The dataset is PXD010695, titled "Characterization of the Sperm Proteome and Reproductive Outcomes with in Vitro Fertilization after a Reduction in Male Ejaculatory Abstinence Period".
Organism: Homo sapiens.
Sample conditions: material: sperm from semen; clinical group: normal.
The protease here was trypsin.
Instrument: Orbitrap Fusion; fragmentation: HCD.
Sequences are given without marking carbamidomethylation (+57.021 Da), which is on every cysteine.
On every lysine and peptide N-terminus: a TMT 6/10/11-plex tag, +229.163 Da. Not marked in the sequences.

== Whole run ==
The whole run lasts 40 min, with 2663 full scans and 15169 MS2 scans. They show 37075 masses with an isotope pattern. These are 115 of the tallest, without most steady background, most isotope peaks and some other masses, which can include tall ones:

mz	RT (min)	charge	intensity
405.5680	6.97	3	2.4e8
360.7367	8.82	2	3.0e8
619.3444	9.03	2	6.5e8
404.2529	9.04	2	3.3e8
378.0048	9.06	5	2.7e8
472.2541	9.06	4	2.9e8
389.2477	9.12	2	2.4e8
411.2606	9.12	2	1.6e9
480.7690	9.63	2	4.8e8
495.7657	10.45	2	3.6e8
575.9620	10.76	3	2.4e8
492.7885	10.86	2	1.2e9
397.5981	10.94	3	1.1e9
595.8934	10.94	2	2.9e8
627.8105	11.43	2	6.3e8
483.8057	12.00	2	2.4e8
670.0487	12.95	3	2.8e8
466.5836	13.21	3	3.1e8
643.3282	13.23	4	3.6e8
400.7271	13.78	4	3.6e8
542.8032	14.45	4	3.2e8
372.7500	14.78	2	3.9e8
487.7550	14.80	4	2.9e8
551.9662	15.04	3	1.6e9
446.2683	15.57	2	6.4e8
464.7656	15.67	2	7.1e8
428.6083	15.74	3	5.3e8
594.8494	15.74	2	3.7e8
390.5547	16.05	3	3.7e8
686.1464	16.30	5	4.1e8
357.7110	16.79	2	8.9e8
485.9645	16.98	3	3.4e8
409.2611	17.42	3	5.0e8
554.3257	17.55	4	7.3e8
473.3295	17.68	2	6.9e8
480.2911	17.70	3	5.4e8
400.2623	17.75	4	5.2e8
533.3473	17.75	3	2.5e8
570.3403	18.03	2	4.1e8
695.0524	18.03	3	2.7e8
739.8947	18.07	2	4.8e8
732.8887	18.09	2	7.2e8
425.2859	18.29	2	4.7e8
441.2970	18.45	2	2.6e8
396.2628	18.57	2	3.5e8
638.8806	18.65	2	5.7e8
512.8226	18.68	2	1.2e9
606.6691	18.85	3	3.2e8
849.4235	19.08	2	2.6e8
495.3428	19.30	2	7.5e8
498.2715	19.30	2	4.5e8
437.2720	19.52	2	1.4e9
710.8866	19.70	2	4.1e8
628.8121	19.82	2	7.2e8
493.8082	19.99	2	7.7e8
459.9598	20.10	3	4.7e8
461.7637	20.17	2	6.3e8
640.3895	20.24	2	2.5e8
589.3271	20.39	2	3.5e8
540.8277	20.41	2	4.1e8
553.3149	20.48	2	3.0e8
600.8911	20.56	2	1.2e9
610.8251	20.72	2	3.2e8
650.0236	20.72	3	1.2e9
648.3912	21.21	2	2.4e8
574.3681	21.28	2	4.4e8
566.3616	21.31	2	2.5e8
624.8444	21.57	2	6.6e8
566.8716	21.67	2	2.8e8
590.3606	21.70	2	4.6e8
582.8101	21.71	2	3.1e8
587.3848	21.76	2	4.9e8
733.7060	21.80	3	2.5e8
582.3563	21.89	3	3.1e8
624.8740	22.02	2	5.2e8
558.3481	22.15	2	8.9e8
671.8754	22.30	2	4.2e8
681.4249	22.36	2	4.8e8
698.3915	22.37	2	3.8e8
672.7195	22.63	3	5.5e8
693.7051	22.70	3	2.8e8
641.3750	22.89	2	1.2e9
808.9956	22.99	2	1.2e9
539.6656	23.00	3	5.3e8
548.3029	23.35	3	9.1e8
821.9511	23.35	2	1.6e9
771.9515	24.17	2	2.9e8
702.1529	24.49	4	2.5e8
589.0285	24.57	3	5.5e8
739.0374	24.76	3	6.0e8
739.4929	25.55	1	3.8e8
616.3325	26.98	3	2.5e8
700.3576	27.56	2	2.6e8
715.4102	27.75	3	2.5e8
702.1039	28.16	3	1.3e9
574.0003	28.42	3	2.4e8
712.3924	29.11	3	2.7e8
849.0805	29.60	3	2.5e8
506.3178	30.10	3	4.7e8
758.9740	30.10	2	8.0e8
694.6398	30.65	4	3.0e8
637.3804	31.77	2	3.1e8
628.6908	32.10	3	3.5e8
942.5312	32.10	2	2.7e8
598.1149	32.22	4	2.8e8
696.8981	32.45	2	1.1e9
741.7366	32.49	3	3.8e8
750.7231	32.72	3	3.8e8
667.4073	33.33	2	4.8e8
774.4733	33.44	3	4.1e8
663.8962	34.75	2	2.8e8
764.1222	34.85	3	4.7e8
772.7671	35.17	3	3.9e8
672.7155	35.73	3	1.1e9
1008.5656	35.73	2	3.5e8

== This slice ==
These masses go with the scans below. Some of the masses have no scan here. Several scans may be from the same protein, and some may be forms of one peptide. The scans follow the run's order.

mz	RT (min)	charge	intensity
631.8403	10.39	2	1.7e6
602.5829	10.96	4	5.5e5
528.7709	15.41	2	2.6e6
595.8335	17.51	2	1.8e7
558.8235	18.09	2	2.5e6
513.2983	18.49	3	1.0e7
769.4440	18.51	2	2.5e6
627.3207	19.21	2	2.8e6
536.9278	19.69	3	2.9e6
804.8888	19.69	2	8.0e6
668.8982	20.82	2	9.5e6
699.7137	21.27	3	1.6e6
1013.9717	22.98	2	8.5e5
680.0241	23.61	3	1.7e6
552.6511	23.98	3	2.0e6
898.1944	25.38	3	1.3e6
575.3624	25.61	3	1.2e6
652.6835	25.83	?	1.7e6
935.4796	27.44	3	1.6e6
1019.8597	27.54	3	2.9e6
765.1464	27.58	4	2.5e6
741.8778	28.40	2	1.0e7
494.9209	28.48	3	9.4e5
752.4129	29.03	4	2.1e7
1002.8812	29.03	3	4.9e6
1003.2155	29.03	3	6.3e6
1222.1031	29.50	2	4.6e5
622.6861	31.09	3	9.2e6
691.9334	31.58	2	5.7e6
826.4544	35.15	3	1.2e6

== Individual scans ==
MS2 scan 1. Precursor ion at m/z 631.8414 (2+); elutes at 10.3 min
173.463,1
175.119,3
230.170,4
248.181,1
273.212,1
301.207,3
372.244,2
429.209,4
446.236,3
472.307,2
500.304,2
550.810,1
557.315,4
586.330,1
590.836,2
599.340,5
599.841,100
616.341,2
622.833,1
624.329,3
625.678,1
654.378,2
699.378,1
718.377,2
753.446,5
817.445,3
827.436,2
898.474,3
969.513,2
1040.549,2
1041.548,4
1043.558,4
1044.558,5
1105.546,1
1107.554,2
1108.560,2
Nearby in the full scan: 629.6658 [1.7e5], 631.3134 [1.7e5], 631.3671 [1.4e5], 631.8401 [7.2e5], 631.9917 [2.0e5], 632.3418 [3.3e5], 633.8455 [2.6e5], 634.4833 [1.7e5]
Candidate: AAQM(ox)AVPSSR
Conf.: fairly confident
Not ruled out: none found
Protein: Sperm microtubule associated protein 2 (SPMAP2, Q9P2T0)
Explained peaks:
175.119 → y1
446.236 → y4
616.341 → y6
301.207 → b1
372.244 → b2
500.304 → b3
718.377 → b5
817.445 → b6
429.209 → y4-17
699.378 → y7-64
827.436 → y8-64
898.474 → y9-64
654.378 → b5-64
753.446 → b6-64
273.212 → a1
472.307 → a3
599.841 → precursor-64(2+)
622.833 → precursor-18(2+)
230.170 → whole tag

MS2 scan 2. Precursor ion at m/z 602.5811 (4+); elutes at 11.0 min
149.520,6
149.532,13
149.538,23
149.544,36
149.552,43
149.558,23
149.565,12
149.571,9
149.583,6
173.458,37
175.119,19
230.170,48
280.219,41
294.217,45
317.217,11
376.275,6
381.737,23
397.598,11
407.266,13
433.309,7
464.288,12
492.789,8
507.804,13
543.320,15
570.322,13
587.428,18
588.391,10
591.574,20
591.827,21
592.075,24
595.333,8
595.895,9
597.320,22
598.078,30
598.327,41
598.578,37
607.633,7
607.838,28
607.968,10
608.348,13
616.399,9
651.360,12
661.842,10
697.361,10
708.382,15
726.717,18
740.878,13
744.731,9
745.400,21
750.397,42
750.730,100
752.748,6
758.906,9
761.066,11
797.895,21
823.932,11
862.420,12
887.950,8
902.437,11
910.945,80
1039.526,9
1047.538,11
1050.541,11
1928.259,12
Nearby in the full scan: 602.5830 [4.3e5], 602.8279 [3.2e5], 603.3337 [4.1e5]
Candidate: KPENSAESNTEETKR
Conf.: confident
Not ruled out: none found
Protein: Protein SAAL1 (SAAL1, Q96ER3)
Explained peaks:
175.119 → y1
317.217 → y3(2+)
381.737 → y4(2+)
597.320 → y8(2+)
661.842 → y9(2+)
697.361 → y10(2+)
740.878 → y11(2+)
797.895 → y12(2+)
862.420 → y13(2+)
910.945 → y14(2+)
607.633 → y14(3+)
587.428 → b1
294.217 → b1(2+)
407.266 → b3(2+)
464.288 → b4(2+)
507.804 → b5(2+)
543.320 → b6(2+)
607.838 → b7(2+)
651.360 → b8(2+)
708.382 → b9(2+)
758.906 → b10(2+)
887.950 → b12(2+)
616.399 → y3-17
902.437 → y14-17(2+)
750.397 → b10-17(2+)
598.078 → precursor-18(4+)
598.327 → precursor-17(4+)
230.170 → whole tag
598.578 → precursor-17(4+)+i
607.968 → y14(3+)+i

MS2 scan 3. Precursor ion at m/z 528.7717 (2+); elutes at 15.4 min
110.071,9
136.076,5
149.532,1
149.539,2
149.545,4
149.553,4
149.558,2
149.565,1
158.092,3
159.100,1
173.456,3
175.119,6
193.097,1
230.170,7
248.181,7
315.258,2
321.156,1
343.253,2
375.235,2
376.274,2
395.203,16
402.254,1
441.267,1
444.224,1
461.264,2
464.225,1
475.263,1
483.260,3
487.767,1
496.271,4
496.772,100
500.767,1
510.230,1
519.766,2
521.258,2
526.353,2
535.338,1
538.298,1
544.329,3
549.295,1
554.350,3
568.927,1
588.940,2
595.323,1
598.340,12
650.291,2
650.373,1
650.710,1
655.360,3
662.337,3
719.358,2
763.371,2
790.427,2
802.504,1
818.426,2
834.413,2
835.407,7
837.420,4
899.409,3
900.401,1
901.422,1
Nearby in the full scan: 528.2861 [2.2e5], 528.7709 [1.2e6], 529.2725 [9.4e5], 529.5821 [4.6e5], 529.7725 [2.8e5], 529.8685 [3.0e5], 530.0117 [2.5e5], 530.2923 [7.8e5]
Candidate: LGM(ox)DGYR
Conf.: confident
Not ruled out: none found
Protein: Lysozyme C (LYZ, P61626)
Explained peaks:
175.119 → y1
395.203 → y3
510.230 → y4
343.253 → b1
662.337 → b4
719.358 → b5
158.092 → y1-17
321.156 → y2-17
650.291 → y6-64
598.340 → b4-64
655.360 → b5-64
818.426 → b6-64
315.258 → a1
496.772 → precursor-64(2+)
519.766 → precursor-18(2+)
136.076 → imm. Y
230.170 → whole tag

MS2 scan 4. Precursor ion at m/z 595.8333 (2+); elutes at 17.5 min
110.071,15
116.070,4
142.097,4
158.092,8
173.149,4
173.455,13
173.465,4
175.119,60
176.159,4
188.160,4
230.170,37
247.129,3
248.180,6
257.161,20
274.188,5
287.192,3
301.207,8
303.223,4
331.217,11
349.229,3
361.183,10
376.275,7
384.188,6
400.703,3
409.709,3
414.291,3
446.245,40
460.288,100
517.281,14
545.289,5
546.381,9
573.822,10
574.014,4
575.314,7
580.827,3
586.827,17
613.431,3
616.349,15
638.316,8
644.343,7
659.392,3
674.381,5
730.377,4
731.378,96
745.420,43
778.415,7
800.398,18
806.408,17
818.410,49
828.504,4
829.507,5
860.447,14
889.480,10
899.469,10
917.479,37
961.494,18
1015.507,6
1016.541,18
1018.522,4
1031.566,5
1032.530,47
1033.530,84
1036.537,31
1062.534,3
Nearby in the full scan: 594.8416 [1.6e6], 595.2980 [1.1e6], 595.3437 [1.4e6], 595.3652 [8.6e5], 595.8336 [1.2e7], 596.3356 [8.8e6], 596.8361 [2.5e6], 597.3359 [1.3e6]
Candidate: TDAVDSVVR
Conf.: confident
Not ruled out: none found
Protein: Staphylococcal nuclease domain-containing protein 1 (SND1, Q7KZF4)
Explained peaks:
175.119 → y1
274.188 → y2
460.288 → y4
575.314 → y5
674.381 → y6
745.420 → y7
860.447 → y8
331.217 → b1
446.245 → b2
517.281 → b3
616.349 → b4
731.378 → b5
818.410 → b6
917.479 → b7
1016.541 → b8
158.092 → y1-17
257.161 → y2-17
800.398 → b6-18
899.469 → b7-18
303.223 → a1
889.480 → a7
586.827 → precursor-18(2+)
230.170 → whole tag

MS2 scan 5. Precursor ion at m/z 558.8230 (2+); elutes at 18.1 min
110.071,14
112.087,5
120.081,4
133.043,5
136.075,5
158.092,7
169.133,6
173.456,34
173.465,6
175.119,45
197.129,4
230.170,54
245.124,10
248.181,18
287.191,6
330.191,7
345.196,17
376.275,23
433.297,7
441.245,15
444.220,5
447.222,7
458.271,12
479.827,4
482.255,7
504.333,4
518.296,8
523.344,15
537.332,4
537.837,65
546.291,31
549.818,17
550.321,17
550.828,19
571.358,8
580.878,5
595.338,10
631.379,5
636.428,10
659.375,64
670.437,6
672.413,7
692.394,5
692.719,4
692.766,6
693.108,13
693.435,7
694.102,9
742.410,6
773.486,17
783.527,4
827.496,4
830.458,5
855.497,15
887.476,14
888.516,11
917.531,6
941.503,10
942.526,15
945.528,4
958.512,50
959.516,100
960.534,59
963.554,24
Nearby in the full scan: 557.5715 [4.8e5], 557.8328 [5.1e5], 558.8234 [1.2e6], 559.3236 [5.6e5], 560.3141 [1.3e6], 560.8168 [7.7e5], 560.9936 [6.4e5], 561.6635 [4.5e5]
Candidate: GCVLPVSR
Conf.: confident
Not ruled out: none found
Protein: Beta/gamma crystallin domain-containing protein 1 (CRYBG1, Q9Y4K1)
Explained peaks:
175.119 → y1
458.271 → y4
571.358 → y5
830.458 → y7
287.191 → b1
447.222 → b2
546.291 → b3
659.375 → b4
855.497 → b6
942.526 → b7
158.092 → y1-17
245.124 → y2-17
441.245 → y4-17
518.296 → a3
631.379 → a4
827.496 → a6
549.818 → precursor-18(2+)
112.087 → imm. R-17
133.043 → imm. C(cam)
230.170 → whole tag
550.321 → precursor-18(2+)+i
550.828 → precursor-18(2+)+2i

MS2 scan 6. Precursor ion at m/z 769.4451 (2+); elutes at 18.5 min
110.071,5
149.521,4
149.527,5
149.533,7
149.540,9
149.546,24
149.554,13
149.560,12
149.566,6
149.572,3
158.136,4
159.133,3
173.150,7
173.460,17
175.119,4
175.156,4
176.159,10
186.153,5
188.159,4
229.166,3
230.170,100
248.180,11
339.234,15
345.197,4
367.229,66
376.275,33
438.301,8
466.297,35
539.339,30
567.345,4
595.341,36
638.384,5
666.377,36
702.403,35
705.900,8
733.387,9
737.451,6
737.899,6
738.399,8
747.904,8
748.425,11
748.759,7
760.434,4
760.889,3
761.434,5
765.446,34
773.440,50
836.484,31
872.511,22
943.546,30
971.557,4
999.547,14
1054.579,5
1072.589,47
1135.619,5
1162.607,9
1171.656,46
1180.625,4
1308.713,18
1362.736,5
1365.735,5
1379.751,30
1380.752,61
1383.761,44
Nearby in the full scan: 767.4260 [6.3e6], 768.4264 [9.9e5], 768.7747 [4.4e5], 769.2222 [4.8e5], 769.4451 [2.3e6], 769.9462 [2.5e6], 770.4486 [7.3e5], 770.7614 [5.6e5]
Candidate: HVEAVAYYK
Conf.: confident
Not ruled out: none found
Protein: Small glutamine-rich tetratricopeptide repeat-containing protein alpha (SGTA, O43765)
Explained peaks:
376.275 → y1
539.339 → y2
702.403 → y3
773.440 → y4
872.511 → y5
943.546 → y6
1072.589 → y7
1171.656 → y8
367.229 → b1
466.297 → b2
595.341 → b3
666.377 → b4
765.446 → b5
836.484 → b6
999.547 → b7
1162.607 → b8
1054.579 → y7-18
339.234 → a1
438.301 → a2
567.345 → a3
638.384 → a4
737.451 → a5
971.557 → a7
760.434 → precursor-18(2+)
110.071 → imm. H
230.170 → whole tag

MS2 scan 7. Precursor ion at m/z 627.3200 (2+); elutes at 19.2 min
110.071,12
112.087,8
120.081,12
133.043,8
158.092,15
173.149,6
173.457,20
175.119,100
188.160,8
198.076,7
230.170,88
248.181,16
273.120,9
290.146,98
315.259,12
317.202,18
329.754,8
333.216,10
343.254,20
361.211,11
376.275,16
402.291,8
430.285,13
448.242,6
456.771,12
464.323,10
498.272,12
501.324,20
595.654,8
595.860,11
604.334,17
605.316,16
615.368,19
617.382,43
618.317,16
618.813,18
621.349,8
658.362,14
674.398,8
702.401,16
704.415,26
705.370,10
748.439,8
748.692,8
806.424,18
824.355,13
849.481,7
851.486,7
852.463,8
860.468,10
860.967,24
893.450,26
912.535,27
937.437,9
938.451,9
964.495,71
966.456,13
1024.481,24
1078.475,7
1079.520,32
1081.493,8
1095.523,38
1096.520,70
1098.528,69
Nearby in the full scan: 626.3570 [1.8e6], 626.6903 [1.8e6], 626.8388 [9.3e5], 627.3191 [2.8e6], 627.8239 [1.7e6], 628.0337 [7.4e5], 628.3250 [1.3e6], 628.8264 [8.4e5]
Candidate: SIANSFDDR
Conf.: confident
Not ruled out: none found
Protein: Cilia- and flagella-associated protein 44 (CFAP44, Q96MT7)
Explained peaks:
175.119 → y1
290.146 → y2
824.355 → y7
937.437 → y8
317.202 → b1
430.285 → b2
501.324 → b3
615.368 → b4
702.401 → b5
964.495 → b7
1079.520 → b8
158.092 → y1-17
273.120 → y2-17
402.291 → a2
618.317 → precursor-18(2+)
618.813 → precursor-17(2+)
112.087 → imm. R-17
120.081 → imm. F
230.170 → whole tag

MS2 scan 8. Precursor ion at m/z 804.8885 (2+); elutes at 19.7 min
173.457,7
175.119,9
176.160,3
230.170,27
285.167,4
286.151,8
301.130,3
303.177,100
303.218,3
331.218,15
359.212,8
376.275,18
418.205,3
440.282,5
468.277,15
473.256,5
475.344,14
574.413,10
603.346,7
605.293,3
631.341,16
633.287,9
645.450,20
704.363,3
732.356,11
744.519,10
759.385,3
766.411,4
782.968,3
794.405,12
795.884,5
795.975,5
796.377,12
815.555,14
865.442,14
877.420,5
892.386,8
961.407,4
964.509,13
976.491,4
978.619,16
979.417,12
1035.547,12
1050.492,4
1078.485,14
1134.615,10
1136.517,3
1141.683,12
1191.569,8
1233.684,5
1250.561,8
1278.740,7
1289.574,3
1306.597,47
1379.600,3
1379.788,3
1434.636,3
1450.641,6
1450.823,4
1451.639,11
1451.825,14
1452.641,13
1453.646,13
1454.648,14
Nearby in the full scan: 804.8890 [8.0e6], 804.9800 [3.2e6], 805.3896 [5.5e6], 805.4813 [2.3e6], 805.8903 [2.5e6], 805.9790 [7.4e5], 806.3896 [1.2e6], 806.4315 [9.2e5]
Candidate: ENCVCSVIDQR
Conf.: confident
Not ruled out: none found
Protein: T-complex protein 11 homolog (TCP11, Q8WWU5)
Explained peaks:
175.119 → y1
303.177 → y2
418.205 → y3
877.420 → y7
976.491 → y8
1136.517 → y9
1250.561 → y10
359.212 → b1
473.256 → b2
633.287 → b3
732.356 → b4
892.386 → b5
979.417 → b6
1078.485 → b7
1191.569 → b8
1306.597 → b9
285.167 → y2-18
286.151 → y2-17
961.407 → b6-18
1289.574 → b9-17
331.218 → a1
605.293 → a3
704.363 → a4
1050.492 → a7
795.884 → precursor-18(2+)
796.377 → precursor-17(2+)
230.170 → whole tag
Looks chimeric with: THYYAVAVVK, charge 2, m/z 804.98; its peaks: y1 376.275, b2 468.277, y2 475.344, y3 574.413, b3 631.341, y4 645.450, y5 744.519, b4 794.405, y6 815.555, b5 865.442, b6 964.509, y7 978.619, b7 1035.547, b8 1134.615, y8 1141.683, b9 1233.684, y9 1278.740

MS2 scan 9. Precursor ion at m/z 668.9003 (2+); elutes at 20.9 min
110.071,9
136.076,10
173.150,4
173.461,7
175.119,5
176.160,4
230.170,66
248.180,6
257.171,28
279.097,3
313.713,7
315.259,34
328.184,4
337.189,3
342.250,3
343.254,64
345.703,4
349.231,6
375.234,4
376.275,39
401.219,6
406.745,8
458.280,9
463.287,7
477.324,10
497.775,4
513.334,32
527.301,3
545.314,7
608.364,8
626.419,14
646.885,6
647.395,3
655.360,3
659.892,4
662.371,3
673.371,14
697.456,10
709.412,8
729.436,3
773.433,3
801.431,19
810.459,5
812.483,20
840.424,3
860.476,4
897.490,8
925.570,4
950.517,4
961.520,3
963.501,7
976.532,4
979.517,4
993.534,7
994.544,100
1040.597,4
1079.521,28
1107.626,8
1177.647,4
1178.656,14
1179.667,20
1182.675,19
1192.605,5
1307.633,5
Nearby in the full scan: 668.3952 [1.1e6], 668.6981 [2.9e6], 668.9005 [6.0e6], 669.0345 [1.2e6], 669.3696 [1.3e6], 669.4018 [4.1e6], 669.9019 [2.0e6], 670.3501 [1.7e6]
Candidate: LPSTTMTK
Conf.: confident
Not ruled out: none found
Protein: Sperm microtubule associated protein 2 (SPMAP2, Q9P2T0)
Explained peaks:
376.275 → y1
477.324 → y2
608.364 → y3
709.412 → y4
810.459 → y5
897.490 → y6
994.544 → y7
497.775 → y7(2+)
343.254 → b1
729.436 → b5
860.476 → b6
961.520 → b7
976.532 → y7-18
315.259 → a1
659.892 → precursor-18(2+)
230.170 → whole tag

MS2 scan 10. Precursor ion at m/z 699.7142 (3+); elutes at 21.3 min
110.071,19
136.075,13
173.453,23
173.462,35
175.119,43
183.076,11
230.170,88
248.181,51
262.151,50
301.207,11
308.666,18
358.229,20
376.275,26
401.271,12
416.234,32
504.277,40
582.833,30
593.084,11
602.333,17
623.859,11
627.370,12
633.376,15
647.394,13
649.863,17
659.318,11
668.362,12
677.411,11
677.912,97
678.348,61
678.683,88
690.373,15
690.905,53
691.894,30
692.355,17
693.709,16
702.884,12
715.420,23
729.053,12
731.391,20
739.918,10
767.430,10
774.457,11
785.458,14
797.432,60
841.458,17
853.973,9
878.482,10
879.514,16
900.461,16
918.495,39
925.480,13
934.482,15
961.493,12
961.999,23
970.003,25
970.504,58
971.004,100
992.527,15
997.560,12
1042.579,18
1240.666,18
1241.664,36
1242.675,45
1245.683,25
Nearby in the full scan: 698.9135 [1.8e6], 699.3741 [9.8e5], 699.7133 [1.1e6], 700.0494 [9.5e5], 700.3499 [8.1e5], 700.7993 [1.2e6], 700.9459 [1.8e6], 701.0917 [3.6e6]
Candidate: ADVSLYNEKDIESR
Conf.: confident
Not ruled out: none found
Protein: Disintegrin and metalloproteinase domain-containing protein 2 (ADAM2, Q99965)
Explained peaks:
175.119 → y1
262.151 → y2
504.277 → y4
841.458 → y12(2+)
301.207 → b1
416.234 → b2
602.333 → b4
715.420 → b5
878.482 → b6
992.527 → b7
739.918 → b9(2+)
797.432 → b10(2+)
853.973 → b11(2+)
918.495 → b12(2+)
961.999 → b13(2+)
693.709 → precursor-18(3+)
136.075 → imm. Y
230.170 → whole tag

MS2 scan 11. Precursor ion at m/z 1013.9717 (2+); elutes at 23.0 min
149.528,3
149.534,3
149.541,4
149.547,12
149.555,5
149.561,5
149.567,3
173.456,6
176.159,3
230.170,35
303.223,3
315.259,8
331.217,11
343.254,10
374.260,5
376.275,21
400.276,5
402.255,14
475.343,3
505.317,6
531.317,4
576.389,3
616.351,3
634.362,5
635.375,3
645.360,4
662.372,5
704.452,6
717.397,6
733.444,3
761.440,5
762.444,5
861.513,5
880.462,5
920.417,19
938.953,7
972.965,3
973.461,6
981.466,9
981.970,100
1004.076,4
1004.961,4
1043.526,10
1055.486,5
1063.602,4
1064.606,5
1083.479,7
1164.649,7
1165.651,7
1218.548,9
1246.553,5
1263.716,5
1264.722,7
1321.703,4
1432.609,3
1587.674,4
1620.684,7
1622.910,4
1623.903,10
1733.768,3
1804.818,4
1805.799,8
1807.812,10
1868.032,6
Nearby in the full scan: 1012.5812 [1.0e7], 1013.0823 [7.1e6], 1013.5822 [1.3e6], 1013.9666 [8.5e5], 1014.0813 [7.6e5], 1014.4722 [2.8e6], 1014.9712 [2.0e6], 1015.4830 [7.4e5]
Candidate: IGMNCDYYM(ox)EEK
Conf.: confident
Not ruled out: none found
Protein: T-complex protein 11 homolog (TCP11, Q8WWU5)
Explained peaks:
376.275 → y1
505.317 → y2
634.362 → y3
343.254 → b1
400.276 → b2
531.317 → b3
645.360 → b4
920.417 → b6
1083.479 → b7
1246.553 → b8
616.351 → y3-18
717.397 → y4-64
880.462 → y5-64
1043.526 → y6-64
1620.684 → y11-64
1587.674 → b11-64
315.259 → a1
1055.486 → a7
1218.548 → a8
981.970 → precursor-64(2+)
1004.961 → precursor-18(2+)
230.170 → whole tag

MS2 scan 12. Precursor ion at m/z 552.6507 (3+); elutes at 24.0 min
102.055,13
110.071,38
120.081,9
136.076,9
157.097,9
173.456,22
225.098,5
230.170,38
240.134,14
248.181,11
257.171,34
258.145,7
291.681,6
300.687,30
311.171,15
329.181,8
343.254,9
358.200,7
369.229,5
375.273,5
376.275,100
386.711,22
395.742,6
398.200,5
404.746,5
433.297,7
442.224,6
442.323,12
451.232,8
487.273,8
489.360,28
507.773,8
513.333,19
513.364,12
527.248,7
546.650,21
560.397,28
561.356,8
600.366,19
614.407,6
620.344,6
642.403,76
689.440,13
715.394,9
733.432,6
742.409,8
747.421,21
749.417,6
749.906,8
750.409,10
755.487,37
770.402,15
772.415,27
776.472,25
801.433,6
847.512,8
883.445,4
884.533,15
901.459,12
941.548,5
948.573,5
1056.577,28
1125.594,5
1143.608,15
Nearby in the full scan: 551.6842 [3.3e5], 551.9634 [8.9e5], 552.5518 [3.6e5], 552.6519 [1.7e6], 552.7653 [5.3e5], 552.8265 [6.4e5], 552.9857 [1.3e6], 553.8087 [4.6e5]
Candidate: LVAELEGDSHK
Conf.: confident
Not ruled out: none found
Protein: FK506-binding protein-like (FKBPL, Q9UIM3)
Explained peaks:
376.275 → y1
513.333 → y2
257.171 → y2(2+)
600.366 → y3
300.687 → y3(2+)
715.394 → y4
358.200 → y4(2+)
772.415 → y5
386.711 → y5(2+)
901.459 → y6
451.232 → y6(2+)
507.773 → y7(2+)
343.254 → b1
442.323 → b2
513.364 → b3
642.403 → b4
755.487 → b5
884.533 → b6
941.548 → b7
1056.577 → b8
1143.608 → b9
291.681 → y3-18(2+)
883.445 → y6-18
442.224 → y6-18(2+)
1125.594 → b9-18
614.407 → a4
546.650 → precursor-18(3+)
225.098 → int. SH
102.055 → imm. E
110.071 → imm. H
230.170 → whole tag

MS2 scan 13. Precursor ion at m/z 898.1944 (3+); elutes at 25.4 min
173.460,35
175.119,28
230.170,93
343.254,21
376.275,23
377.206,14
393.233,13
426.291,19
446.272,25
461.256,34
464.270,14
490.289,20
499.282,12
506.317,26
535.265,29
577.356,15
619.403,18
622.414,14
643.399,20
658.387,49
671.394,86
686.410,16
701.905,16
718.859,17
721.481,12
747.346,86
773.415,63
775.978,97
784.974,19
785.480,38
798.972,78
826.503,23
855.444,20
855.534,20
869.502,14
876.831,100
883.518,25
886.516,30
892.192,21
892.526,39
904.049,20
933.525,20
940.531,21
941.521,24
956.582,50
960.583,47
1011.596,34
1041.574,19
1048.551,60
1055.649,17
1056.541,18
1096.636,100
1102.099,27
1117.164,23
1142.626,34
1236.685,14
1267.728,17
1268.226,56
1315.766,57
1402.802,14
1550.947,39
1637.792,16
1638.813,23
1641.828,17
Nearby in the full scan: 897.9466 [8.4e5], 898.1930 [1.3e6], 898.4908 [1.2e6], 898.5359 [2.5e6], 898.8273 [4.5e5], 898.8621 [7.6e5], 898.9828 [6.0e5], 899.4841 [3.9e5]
Candidate: GSSPLPTATTPKPLIPTEASIR
Conf.: confident
Not ruled out: none found
Protein: Protein misato homolog 1 (MSTO1, Q9BUK6)
Explained peaks:
175.119 → y1
446.272 → y4
773.415 → y7
1096.636 → y10
1550.947 → y12
775.978 → y12(2+)
826.503 → y13(2+)
1011.596 → y17(2+)
461.256 → b3
671.394 → b5
940.531 → b8
1041.574 → b9
1142.626 → b10
798.972 → b12(2+)
904.049 → b14(2+)
960.583 → b15(2+)
643.399 → a5
892.192 → precursor-18(3+)
892.526 → precursor-17(3+)
230.170 → whole tag

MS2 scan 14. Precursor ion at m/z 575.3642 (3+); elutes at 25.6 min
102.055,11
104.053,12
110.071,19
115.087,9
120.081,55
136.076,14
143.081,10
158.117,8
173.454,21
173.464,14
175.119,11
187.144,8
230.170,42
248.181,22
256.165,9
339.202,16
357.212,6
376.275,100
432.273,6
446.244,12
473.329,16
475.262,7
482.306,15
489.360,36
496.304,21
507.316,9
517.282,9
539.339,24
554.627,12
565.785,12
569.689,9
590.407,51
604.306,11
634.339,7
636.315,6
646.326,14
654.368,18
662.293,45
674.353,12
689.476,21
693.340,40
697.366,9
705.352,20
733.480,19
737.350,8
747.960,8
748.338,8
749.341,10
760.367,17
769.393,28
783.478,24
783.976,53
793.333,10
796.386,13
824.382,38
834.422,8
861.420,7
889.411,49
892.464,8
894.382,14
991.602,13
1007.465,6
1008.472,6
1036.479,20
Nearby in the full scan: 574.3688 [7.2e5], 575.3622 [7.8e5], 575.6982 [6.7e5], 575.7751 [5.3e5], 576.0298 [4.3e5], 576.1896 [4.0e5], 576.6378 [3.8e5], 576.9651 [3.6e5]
Candidate: KEFQPFLK
Conf.: fairly confident
Not ruled out: none found
Protein: Interferon-induced helicase C domain-containing protein 1 (IFIH1, Q9BYX4)
Explained peaks:
376.275 → y1
489.360 → y2
733.480 → y4
432.273 → b3(2+)
991.602 → b4
496.304 → b4(2+)
569.689 → precursor-17(3+)
102.055 → imm. E
120.081 → imm. F
230.170 → whole tag

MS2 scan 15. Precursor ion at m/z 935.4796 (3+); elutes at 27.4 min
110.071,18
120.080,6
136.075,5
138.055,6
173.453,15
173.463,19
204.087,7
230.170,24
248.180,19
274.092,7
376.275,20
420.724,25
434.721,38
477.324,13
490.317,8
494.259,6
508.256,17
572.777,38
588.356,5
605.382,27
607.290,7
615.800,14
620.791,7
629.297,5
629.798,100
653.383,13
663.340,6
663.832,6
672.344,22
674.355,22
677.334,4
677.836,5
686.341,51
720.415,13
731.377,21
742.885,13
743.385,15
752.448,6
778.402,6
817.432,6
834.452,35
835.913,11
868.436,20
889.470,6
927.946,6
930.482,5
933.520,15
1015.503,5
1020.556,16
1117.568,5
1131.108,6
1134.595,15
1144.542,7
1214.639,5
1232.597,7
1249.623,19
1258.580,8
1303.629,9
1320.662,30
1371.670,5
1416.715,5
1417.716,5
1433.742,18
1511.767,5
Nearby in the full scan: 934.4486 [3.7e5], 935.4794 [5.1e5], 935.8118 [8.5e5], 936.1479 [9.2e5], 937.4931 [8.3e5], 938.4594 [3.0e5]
Candidate: DLTDGHFENILADNSVNDQTK
Conf.: confident
Not ruled out: none found
Protein: Serpin B5 (SERPINB5, P36952)
Explained peaks:
376.275 → y1
477.324 → y2
605.382 → y3
720.415 → y4
834.452 → y5
933.520 → y6
1020.556 → y7
1134.595 → y8
1249.623 → y9
1320.662 → y10
1433.742 → y11
674.355 → b4
731.377 → b5
868.436 → b6
434.721 → b6(2+)
1015.503 → b7
508.256 → b7(2+)
1144.542 → b8
572.777 → b8(2+)
1258.580 → b9
629.798 → b9(2+)
1371.670 → b10
686.341 → b10(2+)
742.885 → b11(2+)
778.402 → b12(2+)
835.913 → b13(2+)
588.356 → y3-17
817.432 → y5-17
1117.568 → y8-17
1232.597 → y9-17
1303.629 → y10-17
1416.715 → y11-17
620.791 → b9-18(2+)
677.334 → b10-18(2+)
927.946 → b15-17(2+)
110.071 → imm. H
120.080 → imm. F
230.170 → whole tag
677.836 → b10-18(2+)+i
743.385 → b11(2+)+i
1417.716 → y11-17+i

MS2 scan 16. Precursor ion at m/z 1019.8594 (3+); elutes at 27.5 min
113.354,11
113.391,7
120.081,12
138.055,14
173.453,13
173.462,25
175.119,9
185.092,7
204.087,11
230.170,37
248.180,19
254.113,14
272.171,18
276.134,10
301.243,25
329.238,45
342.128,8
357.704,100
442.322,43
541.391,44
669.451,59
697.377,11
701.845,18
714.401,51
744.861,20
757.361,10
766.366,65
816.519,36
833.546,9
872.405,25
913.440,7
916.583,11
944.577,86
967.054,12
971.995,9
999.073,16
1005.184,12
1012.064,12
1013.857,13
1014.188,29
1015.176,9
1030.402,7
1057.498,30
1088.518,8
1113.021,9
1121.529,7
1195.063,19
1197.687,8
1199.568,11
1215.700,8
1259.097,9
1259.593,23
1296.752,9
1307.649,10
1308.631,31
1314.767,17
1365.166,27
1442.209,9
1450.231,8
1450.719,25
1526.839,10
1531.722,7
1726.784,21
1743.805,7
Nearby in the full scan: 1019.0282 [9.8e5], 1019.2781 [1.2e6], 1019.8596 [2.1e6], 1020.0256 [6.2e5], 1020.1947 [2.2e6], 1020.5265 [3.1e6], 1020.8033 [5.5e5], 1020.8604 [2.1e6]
Candidate: VIVQFQPSSVPDEWGTTQDGQTRPR
Conf.: confident
Not ruled out: none found
Protein: SEC23-interacting protein (SEC23IP, Q9Y6Y8)
Explained peaks:
175.119 → y1
272.171 → y2
714.401 → y6
357.704 → y6(2+)
701.845 → y12(2+)
1531.722 → y13
766.366 → y13(2+)
1743.805 → y15
872.405 → y15(2+)
1057.498 → y19(2+)
1121.529 → y20(2+)
1195.063 → y21(2+)
1259.097 → y22(2+)
1308.631 → y23(2+)
1365.166 → y24(2+)
329.238 → b1
442.322 → b2
541.391 → b3
669.451 → b4
816.519 → b5
944.577 → b6
1215.700 → b9
1314.767 → b10
1526.839 → b12
697.377 → y6-17
1199.568 → y11-17
757.361 → y13-18(2+)
1726.784 → y15-17
1113.021 → y20-17(2+)
1197.687 → b9-18
1296.752 → b10-18
301.243 → a1
916.583 → a6
1013.857 → precursor-18(3+)
1014.188 → precursor-17(3+)
185.092 → int. PS
276.134 → int. QF
342.128 → int. PDE
120.081 → imm. F
230.170 → whole tag
1259.593 → y22(2+)+i

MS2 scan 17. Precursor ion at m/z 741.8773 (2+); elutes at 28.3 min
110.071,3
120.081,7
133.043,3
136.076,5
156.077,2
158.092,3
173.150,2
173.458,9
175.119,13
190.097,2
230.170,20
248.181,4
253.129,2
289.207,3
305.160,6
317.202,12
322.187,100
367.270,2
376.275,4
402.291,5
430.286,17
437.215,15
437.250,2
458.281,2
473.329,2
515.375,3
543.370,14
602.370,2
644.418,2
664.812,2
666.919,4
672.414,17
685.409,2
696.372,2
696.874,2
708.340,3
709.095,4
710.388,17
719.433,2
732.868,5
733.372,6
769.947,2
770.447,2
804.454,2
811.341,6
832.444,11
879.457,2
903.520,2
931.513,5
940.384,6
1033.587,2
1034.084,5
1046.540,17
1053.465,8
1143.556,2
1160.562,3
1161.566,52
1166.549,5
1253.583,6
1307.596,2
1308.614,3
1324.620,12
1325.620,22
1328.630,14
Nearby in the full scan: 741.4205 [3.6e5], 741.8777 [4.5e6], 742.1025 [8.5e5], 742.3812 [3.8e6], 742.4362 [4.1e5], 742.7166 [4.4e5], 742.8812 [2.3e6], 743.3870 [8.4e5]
Candidate: SIIECVDDFR
Conf.: confident
Not ruled out: none found
Protein: SEC23-interacting protein (SEC23IP, Q9Y6Y8)
Explained peaks:
175.119 → y1
322.187 → y2
437.215 → y3
811.341 → y6
940.384 → y7
1053.465 → y8
1166.549 → y9
317.202 → b1
430.286 → b2
543.370 → b3
672.414 → b4
832.444 → b5
931.513 → b6
1046.540 → b7
1161.566 → b8
158.092 → y1-17
305.160 → y2-17
1143.556 → b8-18
289.207 → a1
402.291 → a2
515.375 → a3
644.418 → a4
903.520 → a6
732.868 → precursor-18(2+)
120.081 → imm. F
133.043 → imm. C(cam)
230.170 → whole tag
733.372 → precursor-18(2+)+i

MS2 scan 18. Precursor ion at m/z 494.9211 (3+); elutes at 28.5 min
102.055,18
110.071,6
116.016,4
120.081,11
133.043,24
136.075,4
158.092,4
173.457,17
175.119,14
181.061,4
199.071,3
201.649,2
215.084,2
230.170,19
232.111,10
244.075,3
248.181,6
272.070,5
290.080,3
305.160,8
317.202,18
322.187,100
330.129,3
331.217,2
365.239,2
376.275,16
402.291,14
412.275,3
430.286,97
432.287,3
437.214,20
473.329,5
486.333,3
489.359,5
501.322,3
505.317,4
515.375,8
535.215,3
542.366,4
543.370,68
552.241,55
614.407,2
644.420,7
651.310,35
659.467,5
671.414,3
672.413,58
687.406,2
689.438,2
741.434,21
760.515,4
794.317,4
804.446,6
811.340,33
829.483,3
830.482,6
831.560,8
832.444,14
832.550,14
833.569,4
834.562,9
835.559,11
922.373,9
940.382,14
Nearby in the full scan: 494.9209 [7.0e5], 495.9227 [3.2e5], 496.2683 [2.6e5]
The same neutral mass as scan 17, at another charge and at about the same time. Shared peaks include scan 17's b3, b4, b5, y1, y2, y3, y6 and y7.
Candidate: SIIECVDDFR
Conf.: confident
Not ruled out: none found
Protein: SEC23-interacting protein (SEC23IP, Q9Y6Y8)
Explained peaks:
175.119 → y1
322.187 → y2
437.214 → y3
552.241 → y4
651.310 → y5
811.340 → y6
940.382 → y7
317.202 → b1
430.286 → b2
543.370 → b3
672.413 → b4
832.444 → b5
158.092 → y1-17
305.160 → y2-17
535.215 → y4-17
794.317 → y6-17
922.373 → y7-18
412.275 → b2-18
402.291 → a2
515.375 → a3
644.420 → a4
804.446 → a5
272.070 → int. EC-18
290.080 → int. EC
330.129 → int. VDD
102.055 → imm. E
120.081 → imm. F
133.043 → imm. C(cam)
230.170 → whole tag

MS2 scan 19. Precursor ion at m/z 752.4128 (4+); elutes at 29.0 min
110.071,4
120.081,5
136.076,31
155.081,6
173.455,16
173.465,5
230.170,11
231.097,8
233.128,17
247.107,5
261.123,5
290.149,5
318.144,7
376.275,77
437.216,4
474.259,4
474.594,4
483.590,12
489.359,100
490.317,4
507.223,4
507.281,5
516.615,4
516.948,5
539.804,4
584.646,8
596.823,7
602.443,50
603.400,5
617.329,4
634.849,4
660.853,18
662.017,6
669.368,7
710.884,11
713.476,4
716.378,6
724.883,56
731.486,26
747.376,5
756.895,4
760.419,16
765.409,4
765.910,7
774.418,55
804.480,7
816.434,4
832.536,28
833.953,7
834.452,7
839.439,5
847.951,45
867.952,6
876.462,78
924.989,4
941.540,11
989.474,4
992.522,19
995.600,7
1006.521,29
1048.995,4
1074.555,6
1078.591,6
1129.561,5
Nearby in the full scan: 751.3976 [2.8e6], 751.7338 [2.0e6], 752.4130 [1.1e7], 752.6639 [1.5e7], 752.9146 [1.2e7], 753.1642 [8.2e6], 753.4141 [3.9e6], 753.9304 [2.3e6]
Candidate: FVNLTHHNQQVFGPYYTEILK
Conf.: confident
Not ruled out: none found
Protein: T-complex protein 11 homolog (TCP11, Q8WWU5)
Explained peaks:
376.275 → y1
489.359 → y2
602.443 → y3
731.486 → y4
832.536 → y5
995.600 → y6
804.480 → b5
941.540 → b6
1078.591 → b7
539.804 → b7(2+)
596.823 → b8(2+)
660.853 → b9(2+)
724.883 → b10(2+)
483.590 → b10(3+)
774.418 → b11(2+)
516.615 → b11(3+)
847.951 → b12(2+)
876.462 → b13(2+)
584.646 → b13(3+)
924.989 → b14(2+)
1006.521 → b15(2+)
713.476 → y4-18
765.409 → b11-18(2+)
765.910 → b11-17(2+)
839.439 → b12-17(2+)
867.952 → b13-17(2+)
1129.561 → b17-18(2+)
155.081 → int. GP
231.097 → int. TE
233.128 → int. PY-28
261.123 → int. PY
318.144 → int. GPY
110.071 → imm. H
120.081 → imm. F
136.076 → imm. Y
230.170 → whole tag
516.948 → b11(3+)+i

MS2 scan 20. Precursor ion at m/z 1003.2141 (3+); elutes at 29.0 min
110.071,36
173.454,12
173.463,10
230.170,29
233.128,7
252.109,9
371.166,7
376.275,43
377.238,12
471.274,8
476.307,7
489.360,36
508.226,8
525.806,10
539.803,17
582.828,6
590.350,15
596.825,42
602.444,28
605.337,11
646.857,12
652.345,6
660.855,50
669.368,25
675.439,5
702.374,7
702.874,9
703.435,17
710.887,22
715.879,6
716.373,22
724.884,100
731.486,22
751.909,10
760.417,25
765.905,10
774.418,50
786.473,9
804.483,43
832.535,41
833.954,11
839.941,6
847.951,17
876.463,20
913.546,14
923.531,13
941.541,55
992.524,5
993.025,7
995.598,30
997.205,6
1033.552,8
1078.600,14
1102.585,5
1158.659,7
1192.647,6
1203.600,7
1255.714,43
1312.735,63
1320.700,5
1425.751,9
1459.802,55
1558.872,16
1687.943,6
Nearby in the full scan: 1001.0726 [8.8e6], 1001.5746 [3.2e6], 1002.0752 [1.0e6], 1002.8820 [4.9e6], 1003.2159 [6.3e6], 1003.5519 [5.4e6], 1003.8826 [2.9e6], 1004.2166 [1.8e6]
Candidate: FVNLTHHNQQVFGPYYTEILK picked at isotope +1
Conf.: confident
Not ruled out: none found
Protein: T-complex protein 11 homolog (TCP11, Q8WWU5)
Explained peaks:
376.275 → y1
489.360 → y2
602.444 → y3
731.486 → y4
832.535 → y5
995.598 → y6
1158.659 → y7
1255.714 → y8
1312.735 → y9
1459.802 → y10
1558.872 → y11
1033.552 → y15(2+)
377.238 → b1
476.307 → b2
590.350 → b3
703.435 → b4
804.483 → b5
941.541 → b6
471.274 → b6(2+)
1078.600 → b7
539.803 → b7(2+)
1192.647 → b8
596.825 → b8(2+)
1320.700 → b9
660.855 → b9(2+)
724.884 → b10(2+)
774.418 → b11(2+)
847.951 → b12(2+)
876.463 → b13(2+)
786.473 → b5-18
923.531 → b6-18
652.345 → b9-17(2+)
715.879 → b10-18(2+)
716.373 → b10-17(2+)
765.905 → b11-17(2+)
675.439 → a4
913.546 → a6
997.205 → precursor-17(3+)
252.109 → int. HN
371.166 → int. NQQ
508.226 → int. HNQQ
110.071 → imm. H
230.170 → whole tag

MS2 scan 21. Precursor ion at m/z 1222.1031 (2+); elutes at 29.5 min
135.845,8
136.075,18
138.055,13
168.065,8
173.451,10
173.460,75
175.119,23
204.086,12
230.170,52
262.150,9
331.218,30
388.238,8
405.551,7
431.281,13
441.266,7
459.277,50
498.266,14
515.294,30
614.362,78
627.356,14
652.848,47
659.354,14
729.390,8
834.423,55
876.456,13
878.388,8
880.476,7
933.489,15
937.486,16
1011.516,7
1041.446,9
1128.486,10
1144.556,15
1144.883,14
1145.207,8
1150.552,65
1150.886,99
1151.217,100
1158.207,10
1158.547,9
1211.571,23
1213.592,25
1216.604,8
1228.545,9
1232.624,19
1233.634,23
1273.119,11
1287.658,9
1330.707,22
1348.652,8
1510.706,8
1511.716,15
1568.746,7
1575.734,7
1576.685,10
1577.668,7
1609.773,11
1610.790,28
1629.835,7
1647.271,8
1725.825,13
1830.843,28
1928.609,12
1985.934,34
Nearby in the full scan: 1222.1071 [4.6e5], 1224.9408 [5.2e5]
Candidate: TQPYDVYDQVEFDVPVGSR
Conf.: confident
Not ruled out: none found
Protein: NADH dehydrogenase [ubiquinone] iron-sulfur protein 2, mitochondrial (NDUFS2, O75306)
Explained peaks:
175.119 → y1
262.150 → y2
515.294 → y5
614.362 → y6
729.390 → y7
876.456 → y8
1232.624 → y11
1510.706 → y13
1609.773 → y14
331.218 → b1
459.277 → b2
834.423 → b5
933.489 → b6
1211.571 → b8
498.266 → y5-17
441.266 → b2-18
431.281 → a2
1213.592 → precursor-17(2+)
136.075 → imm. Y
230.170 → whole tag
1233.634 → y11+i
1511.716 → y13+i

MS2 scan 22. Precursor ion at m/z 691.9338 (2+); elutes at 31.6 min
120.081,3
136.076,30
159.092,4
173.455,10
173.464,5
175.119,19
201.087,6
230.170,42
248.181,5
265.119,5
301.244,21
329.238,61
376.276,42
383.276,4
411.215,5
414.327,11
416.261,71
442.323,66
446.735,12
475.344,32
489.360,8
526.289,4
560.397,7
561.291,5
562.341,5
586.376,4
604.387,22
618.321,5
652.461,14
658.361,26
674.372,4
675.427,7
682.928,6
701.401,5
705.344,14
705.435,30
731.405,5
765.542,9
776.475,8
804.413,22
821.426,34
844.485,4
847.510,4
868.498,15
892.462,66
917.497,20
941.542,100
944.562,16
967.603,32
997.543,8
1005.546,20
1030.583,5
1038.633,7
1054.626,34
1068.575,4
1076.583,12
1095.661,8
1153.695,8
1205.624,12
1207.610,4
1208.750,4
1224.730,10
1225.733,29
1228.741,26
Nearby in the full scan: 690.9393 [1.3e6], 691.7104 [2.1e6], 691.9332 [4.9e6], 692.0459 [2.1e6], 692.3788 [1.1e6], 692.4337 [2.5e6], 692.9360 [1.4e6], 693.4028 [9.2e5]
Candidate: VIPLISDAGLR
Conf.: confident
Not ruled out: none found
Protein: LETM1 domain-containing protein 1 (LETMD1, Q6P1Q0)
Explained peaks:
175.119 → y1
416.261 → y4
618.321 → y6
731.405 → y7
844.485 → y8
941.542 → y9
1054.626 → y10
329.238 → b1
442.323 → b2
652.461 → b4
765.542 → b5
967.603 → b7
1038.633 → b8
1095.661 → b9
1208.750 → b10
301.244 → a1
414.327 → a2
682.928 → precursor-18(2+)
526.289 → int. PLISD
230.170 → whole tag
Looks chimeric with: QMTDVLLTPATDALK, charge 3, m/z 692.40; its peaks: y1 376.276, y2 489.360, y3 560.397, y4 675.427, b4 705.344, y5 776.475, b5 804.413, y6 847.510, b6 917.497, y7 944.562, b7 1030.583

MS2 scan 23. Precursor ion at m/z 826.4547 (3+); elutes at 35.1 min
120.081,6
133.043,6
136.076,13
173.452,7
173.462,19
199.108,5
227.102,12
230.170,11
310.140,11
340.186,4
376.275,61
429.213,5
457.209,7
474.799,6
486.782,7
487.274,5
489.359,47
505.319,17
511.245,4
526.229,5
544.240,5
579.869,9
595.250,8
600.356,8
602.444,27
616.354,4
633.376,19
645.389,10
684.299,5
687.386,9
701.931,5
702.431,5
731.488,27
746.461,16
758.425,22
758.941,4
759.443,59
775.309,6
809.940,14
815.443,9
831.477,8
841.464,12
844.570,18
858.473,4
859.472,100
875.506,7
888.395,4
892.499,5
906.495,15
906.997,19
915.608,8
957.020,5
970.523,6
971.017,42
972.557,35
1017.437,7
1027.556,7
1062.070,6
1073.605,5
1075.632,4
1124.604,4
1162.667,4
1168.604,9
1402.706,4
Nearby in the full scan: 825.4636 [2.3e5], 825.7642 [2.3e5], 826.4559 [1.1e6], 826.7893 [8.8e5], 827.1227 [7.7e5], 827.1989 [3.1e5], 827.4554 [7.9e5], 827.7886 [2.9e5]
Candidate: EQLSATPPDFSCALELLK
Conf.: confident
Not ruled out: none found
Protein: T-complex protein 11 homolog (TCP11, Q8WWU5)
Explained peaks:
376.275 → y1
489.359 → y2
602.444 → y3
731.488 → y4
844.570 → y5
915.608 → y6
1075.632 → y7
1162.667 → y8
809.940 → y12(2+)
487.274 → b2
600.356 → b3
687.386 → b4
758.425 → b5
859.472 → b6
1168.604 → b9
1402.706 → b11
841.464 → b6-18
831.477 → a6
199.108 → int. TP
310.140 → int. PPD
457.209 → int. PPDF
544.240 → int. PPDFS
120.081 → imm. F
133.043 → imm. C(cam)
230.170 → whole tag

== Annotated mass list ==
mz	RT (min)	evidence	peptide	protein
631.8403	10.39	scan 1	AAQM(ox)AVPSSR	SPMAP2
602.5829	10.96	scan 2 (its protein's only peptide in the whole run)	KPENSAESNTEETKR	SAAL1 (rests on one peptide)
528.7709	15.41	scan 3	LGM(ox)DGYR	LYZ
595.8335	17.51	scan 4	TDAVDSVVR	SND1
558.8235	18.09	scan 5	GCVLPVSR	CRYBG1
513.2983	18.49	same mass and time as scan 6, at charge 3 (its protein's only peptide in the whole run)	HVEAVAYYK	SGTA (rests on one peptide)
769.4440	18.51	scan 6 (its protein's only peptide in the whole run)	HVEAVAYYK	SGTA (rests on one peptide)
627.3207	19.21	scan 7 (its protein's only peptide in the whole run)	SIANSFDDR	CFAP44 (rests on one peptide)
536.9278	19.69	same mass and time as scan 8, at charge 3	ENCVCSVIDQR	TCP11
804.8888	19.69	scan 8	ENCVCSVIDQR	TCP11
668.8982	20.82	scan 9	LPSTTMTK	SPMAP2
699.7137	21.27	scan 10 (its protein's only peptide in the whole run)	ADVSLYNEKDIESR	ADAM2 (rests on one peptide)
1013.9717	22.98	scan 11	IGMNCDYYM(ox)EEK	TCP11
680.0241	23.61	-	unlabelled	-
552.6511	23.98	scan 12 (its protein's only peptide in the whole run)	LVAELEGDSHK	FKBPL (rests on one peptide)
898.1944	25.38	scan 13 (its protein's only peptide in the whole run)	GSSPLPTATTPKPLIPTEASIR	MSTO1 (rests on one peptide)
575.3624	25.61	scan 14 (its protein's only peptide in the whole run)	KEFQPFLK	IFIH1 (rests on one peptide)
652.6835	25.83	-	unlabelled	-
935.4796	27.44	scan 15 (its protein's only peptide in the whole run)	DLTDGHFENILADNSVNDQTK	SERPINB5 (rests on one peptide)
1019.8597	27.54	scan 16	VIVQFQPSSVPDEWGTTQDGQTRPR	SEC23IP
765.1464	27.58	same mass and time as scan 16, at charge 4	VIVQFQPSSVPDEWGTTQDGQTRPR	SEC23IP
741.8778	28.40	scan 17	SIIECVDDFR	SEC23IP
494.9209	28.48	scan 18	SIIECVDDFR	SEC23IP
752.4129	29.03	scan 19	FVNLTHHNQQVFGPYYTEILK	TCP11
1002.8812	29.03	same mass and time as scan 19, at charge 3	FVNLTHHNQQVFGPYYTEILK	TCP11
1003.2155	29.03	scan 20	FVNLTHHNQQVFGPYYTEILK picked at isotope +1	TCP11
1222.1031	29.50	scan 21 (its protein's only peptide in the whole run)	TQPYDVYDQVEFDVPVGSR	NDUFS2 (rests on one peptide)
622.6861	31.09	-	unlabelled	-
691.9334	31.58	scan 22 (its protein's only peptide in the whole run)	VIPLISDAGLR	LETMD1 (rests on one peptide)
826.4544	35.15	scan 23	EQLSATPPDFSCALELLK	TCP11

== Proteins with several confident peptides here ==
- Scans 1 and 9: 2 peptides of Sperm microtubule associated protein 2 (SPMAP2, Q9P2T0). These scans cover residues 111-118 and 258-267 of its 379 residues.
- Scans 8, 11, 19, 20 and 23: 4 peptides of T-complex protein 11 homolog (TCP11, Q8WWU5). These scans cover residues 62-73, 98-115, 419-429 and 467-487 of its 503 residues.
- Scans 16, 17 and 18: 2 peptides of SEC23-interacting protein (SEC23IP, Q9Y6Y8). These scans cover residues 398-422 and 463-472 of its 1000 residues.